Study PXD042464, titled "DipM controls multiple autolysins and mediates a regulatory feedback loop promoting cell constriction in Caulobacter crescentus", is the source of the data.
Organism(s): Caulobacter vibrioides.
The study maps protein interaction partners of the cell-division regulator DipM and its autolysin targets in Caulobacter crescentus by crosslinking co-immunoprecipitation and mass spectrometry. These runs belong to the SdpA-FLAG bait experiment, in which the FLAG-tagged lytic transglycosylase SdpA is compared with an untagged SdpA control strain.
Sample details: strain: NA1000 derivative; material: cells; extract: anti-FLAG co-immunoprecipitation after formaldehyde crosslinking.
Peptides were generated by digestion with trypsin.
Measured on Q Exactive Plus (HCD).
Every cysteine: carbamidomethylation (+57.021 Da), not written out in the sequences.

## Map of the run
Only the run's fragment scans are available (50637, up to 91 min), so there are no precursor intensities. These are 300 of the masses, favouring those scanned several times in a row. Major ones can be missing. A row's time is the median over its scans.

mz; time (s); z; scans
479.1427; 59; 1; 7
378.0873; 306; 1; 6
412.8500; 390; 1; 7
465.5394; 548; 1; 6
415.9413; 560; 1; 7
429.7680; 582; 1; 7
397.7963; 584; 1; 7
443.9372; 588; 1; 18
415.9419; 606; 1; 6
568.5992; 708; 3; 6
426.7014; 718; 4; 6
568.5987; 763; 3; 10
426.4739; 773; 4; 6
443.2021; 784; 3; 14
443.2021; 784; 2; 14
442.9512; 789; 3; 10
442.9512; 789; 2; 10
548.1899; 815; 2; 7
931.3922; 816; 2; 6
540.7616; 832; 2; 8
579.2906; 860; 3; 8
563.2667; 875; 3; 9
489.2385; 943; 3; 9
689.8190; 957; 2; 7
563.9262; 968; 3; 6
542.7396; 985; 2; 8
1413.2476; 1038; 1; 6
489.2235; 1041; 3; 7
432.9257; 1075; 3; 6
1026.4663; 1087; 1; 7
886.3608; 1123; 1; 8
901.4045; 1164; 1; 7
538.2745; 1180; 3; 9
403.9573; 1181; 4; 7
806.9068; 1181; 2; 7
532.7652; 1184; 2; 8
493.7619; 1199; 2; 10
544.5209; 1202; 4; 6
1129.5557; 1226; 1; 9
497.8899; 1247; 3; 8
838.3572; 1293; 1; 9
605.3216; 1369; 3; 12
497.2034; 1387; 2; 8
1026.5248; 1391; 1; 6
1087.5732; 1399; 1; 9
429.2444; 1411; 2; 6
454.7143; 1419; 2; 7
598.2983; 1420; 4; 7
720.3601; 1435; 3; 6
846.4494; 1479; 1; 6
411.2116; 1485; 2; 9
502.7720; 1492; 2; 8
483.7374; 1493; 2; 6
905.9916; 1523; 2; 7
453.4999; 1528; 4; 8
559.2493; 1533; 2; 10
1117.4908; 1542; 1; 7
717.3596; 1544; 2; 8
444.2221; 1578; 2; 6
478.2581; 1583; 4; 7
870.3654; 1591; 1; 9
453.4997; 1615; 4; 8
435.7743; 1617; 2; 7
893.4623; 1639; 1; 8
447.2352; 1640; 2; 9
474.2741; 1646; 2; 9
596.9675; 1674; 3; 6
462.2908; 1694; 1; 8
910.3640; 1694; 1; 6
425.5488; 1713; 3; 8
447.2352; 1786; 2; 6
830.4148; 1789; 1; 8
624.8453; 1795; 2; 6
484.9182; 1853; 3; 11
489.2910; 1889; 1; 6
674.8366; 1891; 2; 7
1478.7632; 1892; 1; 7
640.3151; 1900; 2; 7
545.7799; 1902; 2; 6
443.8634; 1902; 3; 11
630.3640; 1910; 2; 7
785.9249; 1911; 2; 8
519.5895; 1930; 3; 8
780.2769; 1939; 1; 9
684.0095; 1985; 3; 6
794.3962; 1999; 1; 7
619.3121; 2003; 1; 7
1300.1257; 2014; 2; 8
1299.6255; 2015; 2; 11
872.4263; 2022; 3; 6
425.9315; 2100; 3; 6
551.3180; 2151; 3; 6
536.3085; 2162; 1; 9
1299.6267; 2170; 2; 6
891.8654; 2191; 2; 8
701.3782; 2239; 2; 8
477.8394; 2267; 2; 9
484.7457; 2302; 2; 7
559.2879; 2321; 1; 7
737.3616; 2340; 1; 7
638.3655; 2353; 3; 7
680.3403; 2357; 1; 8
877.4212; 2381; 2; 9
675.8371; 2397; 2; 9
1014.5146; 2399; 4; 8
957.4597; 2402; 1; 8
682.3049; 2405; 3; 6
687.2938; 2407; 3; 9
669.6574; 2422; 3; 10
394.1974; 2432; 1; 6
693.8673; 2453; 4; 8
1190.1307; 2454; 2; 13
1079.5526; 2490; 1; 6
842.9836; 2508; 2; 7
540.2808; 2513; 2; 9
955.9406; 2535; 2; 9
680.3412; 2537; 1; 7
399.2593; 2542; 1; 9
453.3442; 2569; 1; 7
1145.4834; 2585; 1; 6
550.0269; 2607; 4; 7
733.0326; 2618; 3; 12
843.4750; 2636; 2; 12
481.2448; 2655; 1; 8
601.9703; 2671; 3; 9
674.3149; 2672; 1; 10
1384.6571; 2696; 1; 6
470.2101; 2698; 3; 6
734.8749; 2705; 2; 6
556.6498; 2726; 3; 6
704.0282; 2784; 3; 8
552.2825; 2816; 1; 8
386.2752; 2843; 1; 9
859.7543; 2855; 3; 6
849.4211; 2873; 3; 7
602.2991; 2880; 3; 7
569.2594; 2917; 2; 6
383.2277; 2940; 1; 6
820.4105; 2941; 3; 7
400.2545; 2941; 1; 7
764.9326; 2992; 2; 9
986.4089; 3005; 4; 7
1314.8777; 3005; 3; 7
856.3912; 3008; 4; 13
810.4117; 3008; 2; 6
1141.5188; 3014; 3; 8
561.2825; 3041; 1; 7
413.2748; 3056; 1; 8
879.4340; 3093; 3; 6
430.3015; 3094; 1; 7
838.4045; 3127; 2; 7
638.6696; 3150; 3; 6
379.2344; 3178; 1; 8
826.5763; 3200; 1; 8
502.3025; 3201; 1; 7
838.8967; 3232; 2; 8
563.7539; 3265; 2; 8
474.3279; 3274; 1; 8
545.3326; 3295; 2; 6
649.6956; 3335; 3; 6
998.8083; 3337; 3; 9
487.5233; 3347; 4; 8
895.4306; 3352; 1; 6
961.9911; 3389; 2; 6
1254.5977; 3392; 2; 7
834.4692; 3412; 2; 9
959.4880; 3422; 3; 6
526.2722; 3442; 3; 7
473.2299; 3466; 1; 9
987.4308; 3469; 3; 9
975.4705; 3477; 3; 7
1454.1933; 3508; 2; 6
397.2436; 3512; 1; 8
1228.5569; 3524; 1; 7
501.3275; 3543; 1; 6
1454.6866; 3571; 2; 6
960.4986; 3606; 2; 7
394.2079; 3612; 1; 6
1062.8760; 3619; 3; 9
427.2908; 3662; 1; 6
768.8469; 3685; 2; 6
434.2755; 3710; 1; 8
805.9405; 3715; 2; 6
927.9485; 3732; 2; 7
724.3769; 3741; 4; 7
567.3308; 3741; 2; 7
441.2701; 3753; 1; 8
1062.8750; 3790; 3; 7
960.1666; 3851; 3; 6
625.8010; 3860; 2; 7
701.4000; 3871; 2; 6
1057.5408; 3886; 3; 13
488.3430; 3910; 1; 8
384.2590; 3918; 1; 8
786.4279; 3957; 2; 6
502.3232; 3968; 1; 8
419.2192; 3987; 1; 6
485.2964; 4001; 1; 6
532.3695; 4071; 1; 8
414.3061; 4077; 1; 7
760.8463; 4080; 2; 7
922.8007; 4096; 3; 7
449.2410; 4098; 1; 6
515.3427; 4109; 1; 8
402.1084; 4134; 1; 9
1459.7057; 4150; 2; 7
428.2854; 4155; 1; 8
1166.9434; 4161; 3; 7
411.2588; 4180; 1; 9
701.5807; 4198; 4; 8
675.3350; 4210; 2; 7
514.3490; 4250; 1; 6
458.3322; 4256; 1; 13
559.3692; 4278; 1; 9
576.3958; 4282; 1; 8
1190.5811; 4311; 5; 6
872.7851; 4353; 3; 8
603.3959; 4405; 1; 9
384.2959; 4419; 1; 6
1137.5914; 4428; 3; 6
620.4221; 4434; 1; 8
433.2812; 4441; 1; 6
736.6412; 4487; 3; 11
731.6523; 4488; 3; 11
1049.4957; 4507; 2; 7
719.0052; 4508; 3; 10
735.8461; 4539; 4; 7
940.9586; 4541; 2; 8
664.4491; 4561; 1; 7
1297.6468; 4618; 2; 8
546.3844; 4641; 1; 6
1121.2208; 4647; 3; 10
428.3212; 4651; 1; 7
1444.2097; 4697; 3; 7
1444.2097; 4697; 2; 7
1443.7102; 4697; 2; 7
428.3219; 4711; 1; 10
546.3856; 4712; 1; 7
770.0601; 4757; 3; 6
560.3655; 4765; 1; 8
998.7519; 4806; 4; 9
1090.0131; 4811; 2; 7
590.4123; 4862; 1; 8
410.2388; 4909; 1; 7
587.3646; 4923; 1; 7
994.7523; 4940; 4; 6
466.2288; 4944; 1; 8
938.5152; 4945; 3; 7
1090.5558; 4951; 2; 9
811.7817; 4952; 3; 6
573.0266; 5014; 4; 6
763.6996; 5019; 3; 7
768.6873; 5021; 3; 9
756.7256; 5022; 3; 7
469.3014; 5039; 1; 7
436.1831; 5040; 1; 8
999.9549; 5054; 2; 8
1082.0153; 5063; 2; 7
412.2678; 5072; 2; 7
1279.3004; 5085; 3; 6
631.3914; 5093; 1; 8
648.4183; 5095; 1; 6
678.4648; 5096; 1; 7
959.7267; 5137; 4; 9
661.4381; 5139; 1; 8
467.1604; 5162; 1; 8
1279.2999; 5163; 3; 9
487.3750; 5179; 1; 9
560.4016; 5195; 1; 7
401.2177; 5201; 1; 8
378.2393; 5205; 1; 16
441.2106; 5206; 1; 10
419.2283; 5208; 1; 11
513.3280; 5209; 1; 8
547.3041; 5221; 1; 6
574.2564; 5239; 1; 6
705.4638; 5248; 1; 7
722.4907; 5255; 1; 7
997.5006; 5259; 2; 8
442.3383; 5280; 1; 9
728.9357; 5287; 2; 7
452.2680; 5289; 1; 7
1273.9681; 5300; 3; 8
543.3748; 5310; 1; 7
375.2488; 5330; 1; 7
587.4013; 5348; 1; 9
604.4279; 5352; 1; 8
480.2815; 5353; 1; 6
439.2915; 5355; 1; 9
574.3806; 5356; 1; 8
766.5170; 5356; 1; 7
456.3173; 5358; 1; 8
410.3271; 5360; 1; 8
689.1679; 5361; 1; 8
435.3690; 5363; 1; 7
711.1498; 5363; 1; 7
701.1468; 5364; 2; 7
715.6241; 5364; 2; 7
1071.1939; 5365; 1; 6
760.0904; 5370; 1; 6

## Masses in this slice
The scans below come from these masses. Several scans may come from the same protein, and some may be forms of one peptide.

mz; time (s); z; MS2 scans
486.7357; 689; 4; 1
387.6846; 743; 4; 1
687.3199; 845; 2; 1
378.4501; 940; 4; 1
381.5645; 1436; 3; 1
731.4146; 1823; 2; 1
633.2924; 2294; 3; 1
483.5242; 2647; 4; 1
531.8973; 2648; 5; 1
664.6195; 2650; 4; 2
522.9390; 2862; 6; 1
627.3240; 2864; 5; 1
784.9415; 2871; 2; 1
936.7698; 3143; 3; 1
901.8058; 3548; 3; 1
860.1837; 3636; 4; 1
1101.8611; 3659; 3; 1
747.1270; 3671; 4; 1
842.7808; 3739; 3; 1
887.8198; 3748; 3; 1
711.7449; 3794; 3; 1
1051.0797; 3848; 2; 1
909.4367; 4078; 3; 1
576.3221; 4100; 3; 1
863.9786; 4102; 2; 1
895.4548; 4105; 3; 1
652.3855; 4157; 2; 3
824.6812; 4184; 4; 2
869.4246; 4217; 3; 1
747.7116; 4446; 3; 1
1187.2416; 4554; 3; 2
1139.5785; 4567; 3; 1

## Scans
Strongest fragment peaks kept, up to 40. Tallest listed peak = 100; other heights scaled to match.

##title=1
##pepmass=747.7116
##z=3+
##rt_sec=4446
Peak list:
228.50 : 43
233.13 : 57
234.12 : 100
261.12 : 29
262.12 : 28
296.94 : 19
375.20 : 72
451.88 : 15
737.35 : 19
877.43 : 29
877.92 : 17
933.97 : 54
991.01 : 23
Best hit: NFIIGVEMTEKELQSAFER, 60%
Protein: Protein GrpE (grpE, B8GXP4), if the peptide is right
What each peak is:
234.12 a2
262.12 b2
375.20 b3
737.35 y6
877.43 y15 2+
933.97 y16 2+

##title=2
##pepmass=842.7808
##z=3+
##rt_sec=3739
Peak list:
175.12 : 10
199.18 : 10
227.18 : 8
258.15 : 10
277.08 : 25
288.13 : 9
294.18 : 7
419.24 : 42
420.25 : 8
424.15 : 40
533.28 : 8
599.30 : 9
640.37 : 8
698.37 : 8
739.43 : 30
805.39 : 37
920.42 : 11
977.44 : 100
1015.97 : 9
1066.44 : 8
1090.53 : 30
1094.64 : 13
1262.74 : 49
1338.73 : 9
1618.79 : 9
Best hit: ILVGQEVPITTGEVLGDSNANPFR, 90%
Protein: Type II secretion pathway protein D (pulD, A0A0H3C3Y1)
What each peak is:
175.12 y1
199.18 a2
227.18 b2
419.24 y3
533.28 y4
599.30 internal PITTGE
640.37 b6
739.43 b7
805.39 y7
920.42 y8
977.44 y9
1090.53 y10

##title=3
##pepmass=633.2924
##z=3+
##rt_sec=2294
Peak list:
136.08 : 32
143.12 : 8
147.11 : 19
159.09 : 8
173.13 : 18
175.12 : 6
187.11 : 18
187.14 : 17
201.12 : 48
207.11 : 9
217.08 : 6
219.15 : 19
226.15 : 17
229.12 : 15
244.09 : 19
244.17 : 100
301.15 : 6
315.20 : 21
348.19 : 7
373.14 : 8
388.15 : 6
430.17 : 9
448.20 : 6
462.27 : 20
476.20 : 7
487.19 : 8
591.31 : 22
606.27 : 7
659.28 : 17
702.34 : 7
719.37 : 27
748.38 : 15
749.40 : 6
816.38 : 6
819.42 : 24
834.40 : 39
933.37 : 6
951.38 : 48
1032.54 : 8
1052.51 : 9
Best hit: YEHGFTTDIDQEFAPK, 99%
Protein: ABC transporter-associated protein SufB (sufB, A0A0H3C9H3)
What each peak is:
136.08 immonium Y
147.11 y1
201.12 internal DI-CO
217.08 internal TD
226.15 y2-H2O
229.12 internal DI
244.09 internal DQ
244.17 y2
315.20 y3
373.14 internal DQE
430.17 b3
462.27 y4
476.20 b8 2+
487.19 b4
591.31 y5
702.34 y6-NH3
719.37 y6
816.38 y7-H2O
834.40 y7
933.37 b8-H2O
951.38 b8

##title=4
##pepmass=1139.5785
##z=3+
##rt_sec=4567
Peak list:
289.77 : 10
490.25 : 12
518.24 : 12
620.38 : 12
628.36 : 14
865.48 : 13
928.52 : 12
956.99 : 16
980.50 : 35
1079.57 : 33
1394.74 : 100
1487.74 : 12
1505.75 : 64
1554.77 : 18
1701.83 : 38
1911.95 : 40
Best hit: KEGSLIQTAYEEGVPIFCPAFVDSSAGFGLVK, 90%
Protein: Deoxyhypusine synthase-like protein (CC_0359, Q9AB72)
What each peak is:
518.24 internal PIFC
620.38 y6
628.36 b6
865.48 y9
928.52 b9
980.50 y10
1079.57 y11
1394.74 y14
1487.74 b14-H2O
1505.75 b14
1554.77 y15
1701.83 y16
1911.95 y18

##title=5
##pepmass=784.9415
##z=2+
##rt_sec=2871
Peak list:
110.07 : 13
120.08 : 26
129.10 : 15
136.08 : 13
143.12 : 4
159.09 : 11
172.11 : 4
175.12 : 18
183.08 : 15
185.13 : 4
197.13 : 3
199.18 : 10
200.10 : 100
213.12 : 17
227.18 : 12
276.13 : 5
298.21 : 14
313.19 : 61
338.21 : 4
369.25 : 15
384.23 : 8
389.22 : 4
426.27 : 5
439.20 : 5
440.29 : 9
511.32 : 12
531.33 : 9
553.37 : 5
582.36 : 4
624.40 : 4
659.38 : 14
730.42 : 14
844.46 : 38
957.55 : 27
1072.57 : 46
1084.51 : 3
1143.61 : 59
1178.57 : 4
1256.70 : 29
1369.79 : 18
Best hit: AQLLADLNAQTAAIR, 99%
Protein: DUF885 domain-containing protein (CCNA_02093, A0A0H3C9R8)
What each peak is:
172.11 a2
175.12 y1
183.08 b2-NH3
185.13 internal LA
199.18 internal LL-CO
200.10 b2
227.18 internal LL
298.21 internal LLA
313.19 b3
426.27 b4
531.33 y5
659.38 y6
730.42 y7
844.46 y8
957.55 y9
1072.57 y10
1143.61 y11
1256.70 y12
1369.79 y13

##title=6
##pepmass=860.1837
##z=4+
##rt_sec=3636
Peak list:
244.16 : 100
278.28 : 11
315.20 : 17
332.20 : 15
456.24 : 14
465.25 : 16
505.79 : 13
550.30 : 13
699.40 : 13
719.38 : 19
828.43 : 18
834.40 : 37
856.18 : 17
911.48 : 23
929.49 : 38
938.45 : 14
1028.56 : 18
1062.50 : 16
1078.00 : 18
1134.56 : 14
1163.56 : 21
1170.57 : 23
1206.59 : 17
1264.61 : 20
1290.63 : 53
Relative to scan 3, the neutral mass is about 1539.85 Da heavier. The peaks in common include scan 3's y2, y3, y6 and y7.
Best hit: AAVKETVETVAALEKYEHGFTTDIDQEFAPK, 90%
Protein: ABC transporter-associated protein SufB (sufB, A0A0H3C9H3)
What each peak is:
244.16 y2
315.20 y3
456.24 b9-H2O 2+
465.25 b9 2+
505.79 b10-H2O 2+
550.30 b11 2+
699.40 b7
719.38 y6
828.43 b8
834.40 y7
911.48 b9-H2O
929.49 b9
1028.56 b10
1062.50 y9
1078.00 y18 2+
1134.56 y19 2+
1163.56 y10
1264.61 y11

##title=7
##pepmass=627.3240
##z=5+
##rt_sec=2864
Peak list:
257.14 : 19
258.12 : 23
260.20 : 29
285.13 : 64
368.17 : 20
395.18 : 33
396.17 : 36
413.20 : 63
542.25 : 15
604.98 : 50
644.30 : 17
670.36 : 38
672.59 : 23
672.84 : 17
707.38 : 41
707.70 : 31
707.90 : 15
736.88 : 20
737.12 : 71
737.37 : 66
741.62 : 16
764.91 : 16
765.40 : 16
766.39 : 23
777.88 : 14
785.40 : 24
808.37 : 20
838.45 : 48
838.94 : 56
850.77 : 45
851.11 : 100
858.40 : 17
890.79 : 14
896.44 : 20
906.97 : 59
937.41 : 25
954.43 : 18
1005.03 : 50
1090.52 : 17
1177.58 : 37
Best hit: AVQFHPVTDEPVHFDLYRVDEHQLIK, 90%
Protein: Large ribosomal subunit protein bL25 (rplY, B8GZU9)
What each peak is:
260.20 y2
413.20 internal QFH
542.25 internal PVTDE
604.98 y14 3+
670.36 y16 3+
764.91 y12 2+
785.40 y19 3+
838.45 y13 2+
838.94 y13 2+ isotope
850.77 y21 3+
851.11 y21 3+ isotope
906.97 y14 2+
1005.03 y16 2+
1177.58 y19 2+

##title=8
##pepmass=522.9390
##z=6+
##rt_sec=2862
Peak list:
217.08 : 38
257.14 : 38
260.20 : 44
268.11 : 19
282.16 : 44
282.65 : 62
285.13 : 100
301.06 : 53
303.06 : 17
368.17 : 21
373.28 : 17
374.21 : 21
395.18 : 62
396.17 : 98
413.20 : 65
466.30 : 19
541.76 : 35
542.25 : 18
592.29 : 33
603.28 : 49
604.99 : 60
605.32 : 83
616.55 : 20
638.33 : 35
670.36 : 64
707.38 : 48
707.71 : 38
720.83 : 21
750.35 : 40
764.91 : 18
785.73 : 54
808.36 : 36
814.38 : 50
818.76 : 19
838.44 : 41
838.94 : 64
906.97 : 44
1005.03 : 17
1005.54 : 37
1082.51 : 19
The same neutral mass as scan 7, at another charge and at about the same time. Recurring here: that scan's y2, y12 2+, y13 2+, y14 2+, y14 3+, y16 2+ and y16 3+.
Best hit: AVQFHPVTDEPVHFDLYRVDEHQLIK, 90%
Protein: Large ribosomal subunit protein bL25 (rplY, B8GZU9)
What each peak is:
260.20 y2
373.28 y3
604.99 y14 3+
605.32 y14 3+ isotope
670.36 y16 3+
707.38 y11 2+
764.91 y12 2+
838.44 y13 2+
838.94 y13 2+ isotope
906.97 y14 2+
1005.03 y16 2+
1005.54 y16 2+ isotope

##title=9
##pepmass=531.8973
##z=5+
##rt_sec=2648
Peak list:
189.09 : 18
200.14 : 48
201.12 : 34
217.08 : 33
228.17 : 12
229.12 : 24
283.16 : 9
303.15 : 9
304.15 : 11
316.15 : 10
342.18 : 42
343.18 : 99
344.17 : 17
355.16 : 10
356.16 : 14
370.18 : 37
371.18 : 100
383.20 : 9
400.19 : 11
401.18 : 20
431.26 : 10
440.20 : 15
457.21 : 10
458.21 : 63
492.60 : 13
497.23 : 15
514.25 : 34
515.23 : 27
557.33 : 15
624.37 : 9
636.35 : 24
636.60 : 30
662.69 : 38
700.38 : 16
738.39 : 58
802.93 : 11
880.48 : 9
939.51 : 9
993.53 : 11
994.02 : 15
Best hit: ISEVKLPEGVKPAMDRDFVIANVK, 90%
Protein: Large ribosomal subunit protein bL25 (rplY, B8GZU9)
What each peak is:
201.12 b2
228.17 y2-H2O
316.15 internal SEV
383.20 internal PEGV
431.26 y4
492.60 y13 3+
557.33 b5
662.69 y18 3+
700.38 y19 3+
738.39 y13 2+
880.48 y16 2+
993.53 y18 2+

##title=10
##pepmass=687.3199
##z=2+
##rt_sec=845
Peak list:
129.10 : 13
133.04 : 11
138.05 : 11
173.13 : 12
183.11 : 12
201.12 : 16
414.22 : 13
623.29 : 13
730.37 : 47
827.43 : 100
Best hit: LSADCPPDQTAAK, 90%
Protein: DUF3617 domain-containing protein (CCNA_00698, A0A0H3C5D3)
What each peak is:
129.10 y1-H2O
133.04 immonium C(cam)
173.13 a2
183.11 b2-H2O
201.12 b2
414.22 y8 2+
730.37 y7
827.43 y8

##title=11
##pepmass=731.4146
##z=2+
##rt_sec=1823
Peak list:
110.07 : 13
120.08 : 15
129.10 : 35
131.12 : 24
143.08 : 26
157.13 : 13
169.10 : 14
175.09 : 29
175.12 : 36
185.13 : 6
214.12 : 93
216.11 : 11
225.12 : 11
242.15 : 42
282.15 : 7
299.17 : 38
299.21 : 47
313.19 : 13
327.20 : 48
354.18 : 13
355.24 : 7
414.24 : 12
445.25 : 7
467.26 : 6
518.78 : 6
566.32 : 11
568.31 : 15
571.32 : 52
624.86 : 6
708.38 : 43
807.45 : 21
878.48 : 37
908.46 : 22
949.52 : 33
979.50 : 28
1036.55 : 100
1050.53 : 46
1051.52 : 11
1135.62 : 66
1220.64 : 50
Best hit: AAAIVSAAVHPALDR, 99%
Protein: DUF885 domain-containing protein (CCNA_02093, A0A0H3C9R8)
What each peak is:
110.07 immonium H
143.08 b2
157.13 internal AI-CO
169.10 internal PA
175.12 y1
185.13 internal AI
214.12 b3
242.15 internal AAV
299.21 a4
327.20 b4
355.24 internal AAIV
518.78 y10 2+
568.31 y11 2+
571.32 y5
624.86 y12 2+
708.38 y6
807.45 y7
878.48 y8
949.52 y9
1036.55 y10
1135.62 y11

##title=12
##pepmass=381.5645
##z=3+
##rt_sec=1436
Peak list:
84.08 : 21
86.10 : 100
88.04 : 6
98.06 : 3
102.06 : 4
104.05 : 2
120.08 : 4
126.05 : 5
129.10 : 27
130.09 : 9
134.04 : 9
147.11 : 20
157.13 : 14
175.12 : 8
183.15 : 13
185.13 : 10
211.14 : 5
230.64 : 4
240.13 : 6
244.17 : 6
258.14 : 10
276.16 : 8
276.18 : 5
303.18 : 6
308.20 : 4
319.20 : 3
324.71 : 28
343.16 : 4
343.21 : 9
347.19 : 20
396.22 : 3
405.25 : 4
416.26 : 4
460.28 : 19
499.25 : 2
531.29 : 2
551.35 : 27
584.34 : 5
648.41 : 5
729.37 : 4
Best hit: LKVADGVLAEK, 99%
Protein: carbonic anhydrase (CCNA_03687, A0A0H3CE14)
What each peak is:
84.08 immonium K-NH3
86.10 immonium L/I
88.04 immonium D
102.06 immonium E
129.10 y1-H2O
130.09 y1-NH3
147.11 y1
157.13 internal LA-CO
185.13 internal LA
230.64 y4 2+
258.14 y2-H2O
276.16 y2
343.16 internal VADG
347.19 y3
460.28 y4
584.34 b6

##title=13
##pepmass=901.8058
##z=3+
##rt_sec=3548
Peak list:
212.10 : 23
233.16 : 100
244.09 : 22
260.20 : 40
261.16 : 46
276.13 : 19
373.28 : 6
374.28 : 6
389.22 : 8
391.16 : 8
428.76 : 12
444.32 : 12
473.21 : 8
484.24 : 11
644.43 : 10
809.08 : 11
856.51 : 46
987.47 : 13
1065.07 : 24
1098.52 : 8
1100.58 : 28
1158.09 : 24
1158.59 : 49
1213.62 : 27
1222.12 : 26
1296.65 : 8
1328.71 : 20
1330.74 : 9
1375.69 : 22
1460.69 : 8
Best hit: IFQDASDTLRVEPNFNPDTVAILK, 90%
Protein: Glutathione hydrolase proenzyme (CCNA_01035, A0A0H3C5B7)
What each peak is:
212.10 internal PN
233.16 a2
244.09 internal QD
260.20 y2
261.16 b2
276.13 internal FQ
373.28 y3
389.22 b3
391.16 internal FQD
428.76 y8 2+
444.32 y4
473.21 internal PNFN
484.24 internal PDTVA
644.43 y6
856.51 y8
1065.07 y19 2+
1100.58 y20 2+
1158.09 y21 2+
1158.59 y21 2+ isotope
1213.62 b22-H2O 2+
1222.12 y22 2+
1328.71 y12
1375.69 b12

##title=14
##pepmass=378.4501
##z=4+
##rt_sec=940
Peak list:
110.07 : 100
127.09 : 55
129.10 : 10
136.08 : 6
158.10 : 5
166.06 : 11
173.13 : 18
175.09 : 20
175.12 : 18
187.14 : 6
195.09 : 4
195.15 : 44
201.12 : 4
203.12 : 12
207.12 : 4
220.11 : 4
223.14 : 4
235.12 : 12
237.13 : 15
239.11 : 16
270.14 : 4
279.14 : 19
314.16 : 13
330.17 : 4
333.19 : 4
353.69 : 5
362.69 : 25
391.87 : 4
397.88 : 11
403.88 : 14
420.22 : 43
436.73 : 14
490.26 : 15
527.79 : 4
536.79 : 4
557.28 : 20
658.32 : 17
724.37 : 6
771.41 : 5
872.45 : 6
Best hit: AMVHTVTLTHSSAR, 99%
Protein: Type II secretion pathway protein D (pulD, A0A0H3C3Y1)
What each peak is:
110.07 immonium H
173.13 internal TV-CO
175.09 a2
175.12 y1
201.12 internal TV
220.11 b4 2+
237.13 internal VH
239.11 internal HT
270.14 y5-H2O 2+
279.14 y5 2+
333.19 y3
403.88 y11 3+
420.22 y4
436.73 y8 2+
527.79 y10-H2O 2+
536.79 y10 2+
557.28 y5
658.32 y6
771.41 y7
872.45 y8

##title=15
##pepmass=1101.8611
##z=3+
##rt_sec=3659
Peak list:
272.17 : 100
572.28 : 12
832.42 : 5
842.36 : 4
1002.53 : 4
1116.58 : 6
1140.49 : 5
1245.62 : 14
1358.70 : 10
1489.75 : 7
Best hit: AMGHPITSDETMGSAQSIMIENGLFLGGADPR, 90%
Protein: Glutathione hydrolase proenzyme (CCNA_01035, A0A0H3C5B7)
What each peak is:
272.17 y2
572.28 y6
832.42 y8
842.36 b17-H2O 2+
1002.53 y10
1116.58 y11
1140.49 b11
1245.62 y12
1358.70 y13
1489.75 y14

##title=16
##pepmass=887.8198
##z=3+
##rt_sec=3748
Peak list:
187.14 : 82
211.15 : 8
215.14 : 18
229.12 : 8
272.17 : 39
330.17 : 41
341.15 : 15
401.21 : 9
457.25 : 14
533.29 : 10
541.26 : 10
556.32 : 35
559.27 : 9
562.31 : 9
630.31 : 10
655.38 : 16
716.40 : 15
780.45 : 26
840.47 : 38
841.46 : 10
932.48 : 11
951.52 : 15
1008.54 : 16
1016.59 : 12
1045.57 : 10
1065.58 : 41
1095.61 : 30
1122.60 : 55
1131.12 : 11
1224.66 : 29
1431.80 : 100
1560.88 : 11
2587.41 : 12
Best hit: TLDAASAVEMLKPLVGPQGQVVANPR, 99%
Protein: Type II secretion pathway protein D (pulD, A0A0H3C3Y1)
What each peak is:
187.14 a2
215.14 b2
229.12 internal LD
272.17 y2
330.17 b3
401.21 b4
457.25 y4
533.29 y10 2+
541.26 b6-H2O
556.32 y5
559.27 b6
630.31 b7
655.38 y6
716.40 y14 2+
780.45 y15 2+
840.47 y8
1065.58 y10
1095.61 y21 2+
1122.60 y11
1131.12 y22 2+
1431.80 y14

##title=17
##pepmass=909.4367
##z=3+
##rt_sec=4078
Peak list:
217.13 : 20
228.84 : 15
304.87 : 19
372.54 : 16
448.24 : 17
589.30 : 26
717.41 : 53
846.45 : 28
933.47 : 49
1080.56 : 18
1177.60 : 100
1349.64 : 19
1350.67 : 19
Best hit: LGDQVAYCTALGQGDPFSEGVLAAMR, 90%
Protein: 2-dehydro-3-deoxygluconokinase (CCNA_01110, A0A0H3C5K3)
What each peak is:
448.24 y4
589.30 y11 2+
717.41 y7
846.45 y8
933.47 y9
1080.56 y10
1177.60 y11
1349.64 y13

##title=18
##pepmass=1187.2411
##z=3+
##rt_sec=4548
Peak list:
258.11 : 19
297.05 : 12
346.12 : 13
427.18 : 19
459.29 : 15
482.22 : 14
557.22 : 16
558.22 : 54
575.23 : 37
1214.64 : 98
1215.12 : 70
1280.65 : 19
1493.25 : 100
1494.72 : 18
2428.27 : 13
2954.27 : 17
Best hit: TDEQTPAEEMPFEADDAAQEIEALKLEVAQLK, 60%
Protein: Protein GrpE (grpE, B8GXP4), if the peptide is right
What each peak is:
346.12 b3
427.18 internal PAEE
459.29 y4
557.22 b5-H2O
575.23 b5
1214.64 y22 2+
1493.25 y27 2+
2428.27 y22

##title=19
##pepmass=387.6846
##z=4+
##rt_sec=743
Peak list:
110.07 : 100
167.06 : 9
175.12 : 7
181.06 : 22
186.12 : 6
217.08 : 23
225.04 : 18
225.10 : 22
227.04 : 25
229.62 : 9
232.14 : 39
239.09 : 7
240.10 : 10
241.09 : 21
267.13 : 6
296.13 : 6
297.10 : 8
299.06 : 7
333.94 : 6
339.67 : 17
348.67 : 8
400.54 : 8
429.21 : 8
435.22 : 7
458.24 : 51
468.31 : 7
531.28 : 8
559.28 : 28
Best hit: DESHAVNVHTPEGR, 90%
Protein: 2-dehydro-3-deoxygluconokinase (CCNA_01110, A0A0H3C5K3)
What each peak is:
110.07 immonium H
175.12 y1
217.08 a2
225.10 internal SH
229.62 y4 2+
232.14 y2
296.13 internal SHA
339.67 y6-H2O 2+
348.67 y6 2+
435.22 y12 3+
458.24 y4
531.28 y10-H2O 2+
559.28 y5

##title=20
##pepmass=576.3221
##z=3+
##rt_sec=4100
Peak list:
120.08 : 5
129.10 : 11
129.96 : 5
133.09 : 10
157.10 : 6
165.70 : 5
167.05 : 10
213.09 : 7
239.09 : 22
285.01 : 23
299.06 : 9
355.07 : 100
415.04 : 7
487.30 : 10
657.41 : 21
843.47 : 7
Best hit: GVLAPDFALDAGLAQLR, 90%
Protein: DUF885 domain-containing protein (CCNA_02093, A0A0H3C9R8)
What each peak is:
120.08 immonium F
129.10 a2
157.10 b2
487.30 y4
657.41 y6
843.47 y8

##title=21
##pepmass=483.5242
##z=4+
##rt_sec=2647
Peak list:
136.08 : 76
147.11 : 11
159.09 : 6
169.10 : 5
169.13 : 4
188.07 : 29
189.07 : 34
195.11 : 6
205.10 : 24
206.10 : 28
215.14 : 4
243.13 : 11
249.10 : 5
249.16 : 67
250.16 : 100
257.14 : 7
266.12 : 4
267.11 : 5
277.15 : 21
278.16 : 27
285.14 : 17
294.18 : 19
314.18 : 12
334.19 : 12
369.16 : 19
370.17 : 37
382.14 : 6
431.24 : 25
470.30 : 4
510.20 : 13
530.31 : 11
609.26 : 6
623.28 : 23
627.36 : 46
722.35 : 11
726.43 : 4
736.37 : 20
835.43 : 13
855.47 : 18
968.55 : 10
Best hit: VDEHQLIKIEVPVHFK, 99%
Protein: Large ribosomal subunit protein bL25 (rplY, B8GZU9)
What each peak is:
147.11 y1
257.14 y4-NH3 2+
277.15 y2-NH3
294.18 y2
314.18 y5 2+
334.19 internal PVH
382.14 internal DEH
431.24 y3
470.30 internal KIEV
510.20 internal DEHQ
530.31 y4
609.26 b5
627.36 y5
722.35 b6
726.43 y6
835.43 b7
855.47 y7
968.55 y8

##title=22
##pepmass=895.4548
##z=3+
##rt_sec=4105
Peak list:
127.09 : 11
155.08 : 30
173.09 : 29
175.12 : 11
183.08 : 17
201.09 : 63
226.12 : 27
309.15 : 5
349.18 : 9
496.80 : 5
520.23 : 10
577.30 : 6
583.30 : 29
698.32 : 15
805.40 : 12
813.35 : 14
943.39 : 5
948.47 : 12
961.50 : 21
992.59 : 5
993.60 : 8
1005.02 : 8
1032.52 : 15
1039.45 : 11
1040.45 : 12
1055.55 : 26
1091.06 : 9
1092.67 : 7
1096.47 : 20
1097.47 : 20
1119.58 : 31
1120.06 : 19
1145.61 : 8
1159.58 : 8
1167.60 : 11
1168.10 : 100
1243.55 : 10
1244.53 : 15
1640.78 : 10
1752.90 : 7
Best hit: MDGETVGIVANQPQVLAGVLDIDSSR, 90%
Protein: Propionyl-CoA carboxylase beta chain (CCNA_02054, A0A0H3CB02)
What each peak is:
175.12 y1
349.18 y3
577.30 y5
805.40 y7
961.50 y9
1145.61 y11
Another precursor seems to contribute: EAFPGATIVRPSIVFGPEDDFFNR/3 at m/z 894.45, with b2 201.09, y4 583.30, y5 698.32, y6 813.35, y8 1039.45, y9 1096.47

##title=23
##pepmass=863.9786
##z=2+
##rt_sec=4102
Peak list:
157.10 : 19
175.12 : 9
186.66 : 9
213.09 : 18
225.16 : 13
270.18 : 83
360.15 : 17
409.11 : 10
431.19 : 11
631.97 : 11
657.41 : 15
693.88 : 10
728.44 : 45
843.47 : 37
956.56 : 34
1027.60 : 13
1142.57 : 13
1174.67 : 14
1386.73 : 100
The same neutral mass as scan 20, in a different charge state and at about the same time. The peaks in common include scan 20's b2, y6 and y8.
Best hit: GVLAPDFALDAGLAQLR, 99%
Protein: DUF885 domain-containing protein (CCNA_02093, A0A0H3C9R8)
What each peak is:
157.10 b2
175.12 y1
213.09 internal PD
270.18 b3
360.15 internal PDF
657.41 y6
693.88 y13 2+
728.44 y7
843.47 y8
956.56 y9
1027.60 y10
1174.67 y11
1386.73 y13

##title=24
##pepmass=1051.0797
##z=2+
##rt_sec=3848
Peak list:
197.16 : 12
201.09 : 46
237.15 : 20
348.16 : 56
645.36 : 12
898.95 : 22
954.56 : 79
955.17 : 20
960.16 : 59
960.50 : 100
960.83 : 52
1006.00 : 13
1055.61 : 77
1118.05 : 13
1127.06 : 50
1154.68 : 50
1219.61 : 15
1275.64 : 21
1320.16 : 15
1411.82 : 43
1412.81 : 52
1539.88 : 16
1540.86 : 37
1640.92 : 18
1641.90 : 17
Best hit: EAFITGAGSLVTPIVQVDGVK, 90%
Protein: Probable branched-chain-amino-acid aminotransferase (CCNA_01818, A0A0H3CAD9)
What each peak is:
201.09 b2
348.16 b3
645.36 y6
954.56 y9
1055.61 y10
1154.68 y11
1411.82 y14
1412.81 y14 isotope
1539.88 y16
1640.92 y17

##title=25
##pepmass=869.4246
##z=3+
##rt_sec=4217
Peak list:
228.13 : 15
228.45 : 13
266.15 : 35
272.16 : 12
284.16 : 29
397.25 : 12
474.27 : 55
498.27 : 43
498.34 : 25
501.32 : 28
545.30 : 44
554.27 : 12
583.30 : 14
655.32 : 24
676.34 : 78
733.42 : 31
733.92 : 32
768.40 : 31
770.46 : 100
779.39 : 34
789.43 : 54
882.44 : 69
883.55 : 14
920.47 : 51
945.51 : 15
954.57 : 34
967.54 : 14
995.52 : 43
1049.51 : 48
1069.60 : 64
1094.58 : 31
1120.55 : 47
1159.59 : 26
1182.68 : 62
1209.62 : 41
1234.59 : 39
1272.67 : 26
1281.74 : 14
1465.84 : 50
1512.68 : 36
Best hit: RGGPDATINIVDYNAEMIMAGIER, 99%
Protein: Ubiquinone/menaquinone biosynthesis C-methyltransferase UbiE (ubiE, B8GVY5)
What each peak is:
228.13 internal IN
474.27 y4
498.27 b10 2+
545.30 y5
554.27 b6
655.32 b7
676.34 y6
768.40 b8
779.39 b15 2+
789.43 y7
882.44 b9
920.47 y8
967.54 a10
995.52 b10
1049.51 y9
1094.58 b11
1120.55 y10
1209.62 b12
1234.59 y11
1512.68 y13
Another precursor seems to contribute: SALPSVLDAIGNTPLIR/2 at m/z 869.00, with b3 272.16, y4 498.34, y7 770.46, y9 954.57, y10 1069.60, y11 1182.68, y12 1281.74, y14 1465.84

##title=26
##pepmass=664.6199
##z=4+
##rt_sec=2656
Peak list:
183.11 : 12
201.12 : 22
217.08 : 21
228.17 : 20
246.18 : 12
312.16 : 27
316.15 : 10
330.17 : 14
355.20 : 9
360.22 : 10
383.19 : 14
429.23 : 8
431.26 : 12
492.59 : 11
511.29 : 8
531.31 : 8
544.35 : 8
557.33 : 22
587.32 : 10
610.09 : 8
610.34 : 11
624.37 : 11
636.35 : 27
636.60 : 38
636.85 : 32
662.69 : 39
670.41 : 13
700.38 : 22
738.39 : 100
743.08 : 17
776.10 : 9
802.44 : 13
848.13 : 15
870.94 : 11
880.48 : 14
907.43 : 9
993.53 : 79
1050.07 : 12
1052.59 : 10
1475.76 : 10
Same neutral mass as scan 9, at another charge and at about the same time. Shared peaks include that scan's b5, y4, y13 2+, y13 3+, y16 2+, y18 2+, y18 3+ and y19 3+.
Best hit: ISEVKLPEGVKPAMDRDFVIANVK, 99%
Protein: Large ribosomal subunit protein bL25 (rplY, B8GZU9)
What each peak is:
183.11 b2-H2O
201.12 b2
217.08 internal SE
228.17 y2-H2O
246.18 y2
312.16 b3-H2O
316.15 internal SEV
330.17 b3
360.22 y3
383.19 internal PEGV
429.23 b4
431.26 y4
492.59 y13 3+
511.29 internal PEGVK
531.31 y9 2+
544.35 y5
557.33 b5
587.32 y16 3+
636.35 y23 4+
636.60 y23 4+ isotope
636.85 y23 4+ 2nd isotope
662.69 y18 3+
670.41 b6
700.38 y19 3+
738.39 y13 2+
743.08 y20 3+
776.10 y21 3+
802.44 y14 2+
848.13 y23 3+
880.48 y16 2+
993.53 y18 2+
1050.07 y19 2+
1052.59 b10
1475.76 y13

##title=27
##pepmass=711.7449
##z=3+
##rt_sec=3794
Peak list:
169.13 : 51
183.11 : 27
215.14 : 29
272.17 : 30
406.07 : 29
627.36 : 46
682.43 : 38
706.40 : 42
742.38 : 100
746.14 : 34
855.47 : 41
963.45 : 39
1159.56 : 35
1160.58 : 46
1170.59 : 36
Best hit: ELLRPLLKEWLDQNLPR, 90%
Protein: Pole-organizing protein popZ (popZ, A0A0H3C7Y4)
What each peak is:
215.14 a2
272.17 y2
627.36 y5
742.38 y6
855.47 y7
1170.59 y9

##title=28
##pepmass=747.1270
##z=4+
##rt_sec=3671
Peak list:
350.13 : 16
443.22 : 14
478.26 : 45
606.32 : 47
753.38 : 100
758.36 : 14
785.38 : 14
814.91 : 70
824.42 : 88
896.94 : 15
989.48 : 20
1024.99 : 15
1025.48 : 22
Best hit: AKGDAGVWKLPDGDAFYADALAFQTTTR, 90%
Protein: DUF885 domain-containing protein (CCNA_02093, A0A0H3C9R8)
What each peak is:
350.13 internal YAD
443.22 b5
478.26 y4
606.32 y5
753.38 y6
785.38 b8
814.91 b16 2+
824.42 y7
989.48 b19 2+
1024.99 b20 2+
1025.48 b20 2+ isotope

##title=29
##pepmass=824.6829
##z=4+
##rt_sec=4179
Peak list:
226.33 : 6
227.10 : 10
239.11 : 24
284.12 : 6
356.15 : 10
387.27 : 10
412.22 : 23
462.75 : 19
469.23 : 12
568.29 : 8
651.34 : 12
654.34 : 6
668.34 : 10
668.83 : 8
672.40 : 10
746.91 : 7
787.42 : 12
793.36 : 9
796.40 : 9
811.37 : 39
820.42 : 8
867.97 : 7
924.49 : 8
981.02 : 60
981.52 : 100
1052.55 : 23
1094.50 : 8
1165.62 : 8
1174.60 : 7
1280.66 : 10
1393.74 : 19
Best hit: HTVELACPADKIPEELVIDLAGHDIGDVIR, 99%
Protein: Large ribosomal subunit protein bL25 (rplY, B8GZU9)
What each peak is:
227.10 internal PE
239.11 b2
284.12 internal PAD
356.15 internal PEE
387.27 y3
412.22 internal PADK
462.75 y8 2+
469.23 internal IPEE
568.29 internal PEELV
651.34 b6
654.34 y18 3+
668.34 b12 2+
672.40 y6
746.91 y14 2+
787.42 y7
793.36 b7-H2O
811.37 b7
820.42 prec-NH3 4+
867.97 y16 2+
924.49 y8
981.02 y18 2+
981.52 y9
1052.55 y10
1094.50 b10
1165.62 y11
1280.66 y12
1393.74 y13

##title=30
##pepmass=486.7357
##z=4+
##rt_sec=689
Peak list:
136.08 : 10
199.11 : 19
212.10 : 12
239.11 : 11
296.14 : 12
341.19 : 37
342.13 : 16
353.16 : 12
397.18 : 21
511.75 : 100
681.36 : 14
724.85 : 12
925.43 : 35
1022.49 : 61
Best hit: VGTHTPNGGTPEDYRTNK, 60%
Protein: CRP-family transcription regulator (CCNA_01478, A0A0H3C6P7), if the peptide is right
What each peak is:
136.08 immonium Y
199.11 internal TP
212.10 internal PN
239.11 internal TH
296.14 internal GTH
341.19 y5 2+
342.13 internal PED
397.18 internal GTHT
511.75 y8 2+
681.36 y5
724.85 y13 2+
925.43 y7
1022.49 y8

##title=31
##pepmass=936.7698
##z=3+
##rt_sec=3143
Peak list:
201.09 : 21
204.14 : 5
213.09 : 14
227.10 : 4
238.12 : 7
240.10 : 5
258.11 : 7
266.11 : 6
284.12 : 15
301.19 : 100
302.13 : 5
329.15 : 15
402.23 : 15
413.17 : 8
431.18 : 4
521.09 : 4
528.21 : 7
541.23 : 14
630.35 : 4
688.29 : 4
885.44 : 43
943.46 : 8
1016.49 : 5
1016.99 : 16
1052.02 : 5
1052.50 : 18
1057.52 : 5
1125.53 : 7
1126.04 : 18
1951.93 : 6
Best hit: ETAEQFAFDPEWDKGAQEVDLTPGK, 90%
Protein: JmjC domain-containing protein (CCNA_02359, A0A0H3CBW1)
What each peak is:
201.09 internal AE
204.14 y2
213.09 b2-H2O
227.10 internal PE
240.10 internal EQ-H2O
258.11 internal EQ
284.12 b3-H2O
301.19 y3
302.13 b3
329.15 internal AEQ
402.23 y4
413.17 b4-H2O
431.18 b4
528.21 internal DPEW
541.23 b5-H2O
630.35 y6
688.29 b6-H2O
885.44 y16 2+
1016.49 y18 2+
1052.02 y19 2+
1125.53 y20 2+
1126.04 y20 2+ isotope

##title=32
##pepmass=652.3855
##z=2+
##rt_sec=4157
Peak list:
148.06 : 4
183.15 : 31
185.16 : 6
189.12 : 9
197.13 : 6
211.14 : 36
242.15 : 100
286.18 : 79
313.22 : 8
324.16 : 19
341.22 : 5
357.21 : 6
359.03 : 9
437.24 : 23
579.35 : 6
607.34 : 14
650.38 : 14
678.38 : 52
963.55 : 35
Best hit: GAIVPPEIGLAPLG, 90%
Protein: 2-dehydro-3-deoxygluconokinase (CCNA_01110, A0A0H3C5K3)
What each peak is:
183.15 internal PL-CO
189.12 y2
197.13 internal VP
211.14 internal PL
242.15 b3
286.18 y3
313.22 a4
324.16 internal PPE
341.22 b4
357.21 y4
437.24 internal PPEI
607.34 internal PPEIGL
963.55 y10

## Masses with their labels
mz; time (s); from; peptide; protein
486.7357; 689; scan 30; VGTHTPNGGTPEDYRTNK (uncertain); CRP-family transcription regulator (A0A0H3C6P7), if the peptide is right
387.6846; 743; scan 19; DESHAVNVHTPEGR; 2-dehydro-3-deoxygluconokinase (A0A0H3C5K3)
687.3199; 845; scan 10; LSADCPPDQTAAK; DUF3617 domain-containing protein (A0A0H3C5D3)
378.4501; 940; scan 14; AMVHTVTLTHSSAR; pulD
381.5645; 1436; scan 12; LKVADGVLAEK; carbonic anhydrase (A0A0H3CE14)
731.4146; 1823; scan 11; AAAIVSAAVHPALDR; DUF885 domain-containing protein (A0A0H3C9R8)
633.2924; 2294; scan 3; YEHGFTTDIDQEFAPK; sufB
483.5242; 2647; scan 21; VDEHQLIKIEVPVHFK; rplY
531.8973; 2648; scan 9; ISEVKLPEGVKPAMDRDFVIANVK; rplY
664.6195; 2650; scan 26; ISEVKLPEGVKPAMDRDFVIANVK; rplY
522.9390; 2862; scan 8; AVQFHPVTDEPVHFDLYRVDEHQLIK; rplY
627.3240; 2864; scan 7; AVQFHPVTDEPVHFDLYRVDEHQLIK; rplY
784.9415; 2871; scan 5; AQLLADLNAQTAAIR; DUF885 domain-containing protein (A0A0H3C9R8)
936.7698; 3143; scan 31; ETAEQFAFDPEWDKGAQEVDLTPGK; JmjC domain-containing protein (A0A0H3CBW1)
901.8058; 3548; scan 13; IFQDASDTLRVEPNFNPDTVAILK; Glutathione hydrolase proenzyme (A0A0H3C5B7)
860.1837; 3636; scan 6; AAVKETVETVAALEKYEHGFTTDIDQEFAPK; sufB
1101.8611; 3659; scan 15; AMGHPITSDETMGSAQSIMIENGLFLGGADPR; Glutathione hydrolase proenzyme (A0A0H3C5B7)
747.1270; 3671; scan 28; AKGDAGVWKLPDGDAFYADALAFQTTTR; DUF885 domain-containing protein (A0A0H3C9R8)
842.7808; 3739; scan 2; ILVGQEVPITTGEVLGDSNANPFR; pulD
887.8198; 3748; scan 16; TLDAASAVEMLKPLVGPQGQVVANPR; pulD
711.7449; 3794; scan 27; ELLRPLLKEWLDQNLPR; popZ
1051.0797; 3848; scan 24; EAFITGAGSLVTPIVQVDGVK; Probable branched-chain-amino-acid aminotransferase (A0A0H3CAD9)
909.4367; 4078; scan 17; LGDQVAYCTALGQGDPFSEGVLAAMR; 2-dehydro-3-deoxygluconokinase (A0A0H3C5K3)
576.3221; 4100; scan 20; GVLAPDFALDAGLAQLR; DUF885 domain-containing protein (A0A0H3C9R8)
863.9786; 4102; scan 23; GVLAPDFALDAGLAQLR; DUF885 domain-containing protein (A0A0H3C9R8)
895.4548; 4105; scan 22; MDGETVGIVANQPQVLAGVLDIDSSR; Propionyl-CoA carboxylase beta chain (A0A0H3CB02)
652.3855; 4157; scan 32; GAIVPPEIGLAPLG; 2-dehydro-3-deoxygluconokinase (A0A0H3C5K3)
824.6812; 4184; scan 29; HTVELACPADKIPEELVIDLAGHDIGDVIR; rplY
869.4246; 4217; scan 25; RGGPDATINIVDYNAEMIMAGIER; ubiE
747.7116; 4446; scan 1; NFIIGVEMTEKELQSAFER (uncertain); grpE, if the peptide is right
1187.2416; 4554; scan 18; TDEQTPAEEMPFEADDAAQEIEALKLEVAQLK (uncertain); grpE, if the peptide is right
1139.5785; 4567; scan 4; KEGSLIQTAYEEGVPIFCPAFVDSSAGFGLVK; CC_0359

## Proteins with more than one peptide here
- Scans 2, 14 and 16: 3 peptides of Type II secretion pathway protein D (pulD, A0A0H3C3Y1). These scans cover residues 133-158, 186-199 and 491-514 of its 687 residues.
- Scans 3 and 6: 2 peptides of ABC transporter-associated protein SufB (sufB, A0A0H3C9H3). These scans cover residues 2-32 of its 489 residues.
- Scans 5, 11, 20, 23 and 28: 4 peptides of DUF885 domain-containing protein (CCNA_02093, A0A0H3C9R8). These scans cover residues 204-220, 253-267, 279-306 and 364-378 of its 615 residues.
- Scans 7, 8, 9, 21, 26 and 29: 4 peptides of Large ribosomal subunit protein bL25 (rplY, B8GZU9). These scans cover residues 78-111 and 130-183 of its 197 residues.
- Scans 13 and 15: 2 peptides of Glutathione hydrolase proenzyme (CCNA_01035, A0A0H3C5B7). These scans cover residues 566-621 of its 630 residues.
- Scans 17, 19 and 32: 3 peptides of 2-dehydro-3-deoxygluconokinase (CCNA_01110, A0A0H3C5K3). These scans cover residues 44-69, 228-241 and 295-308 of its 308 residues.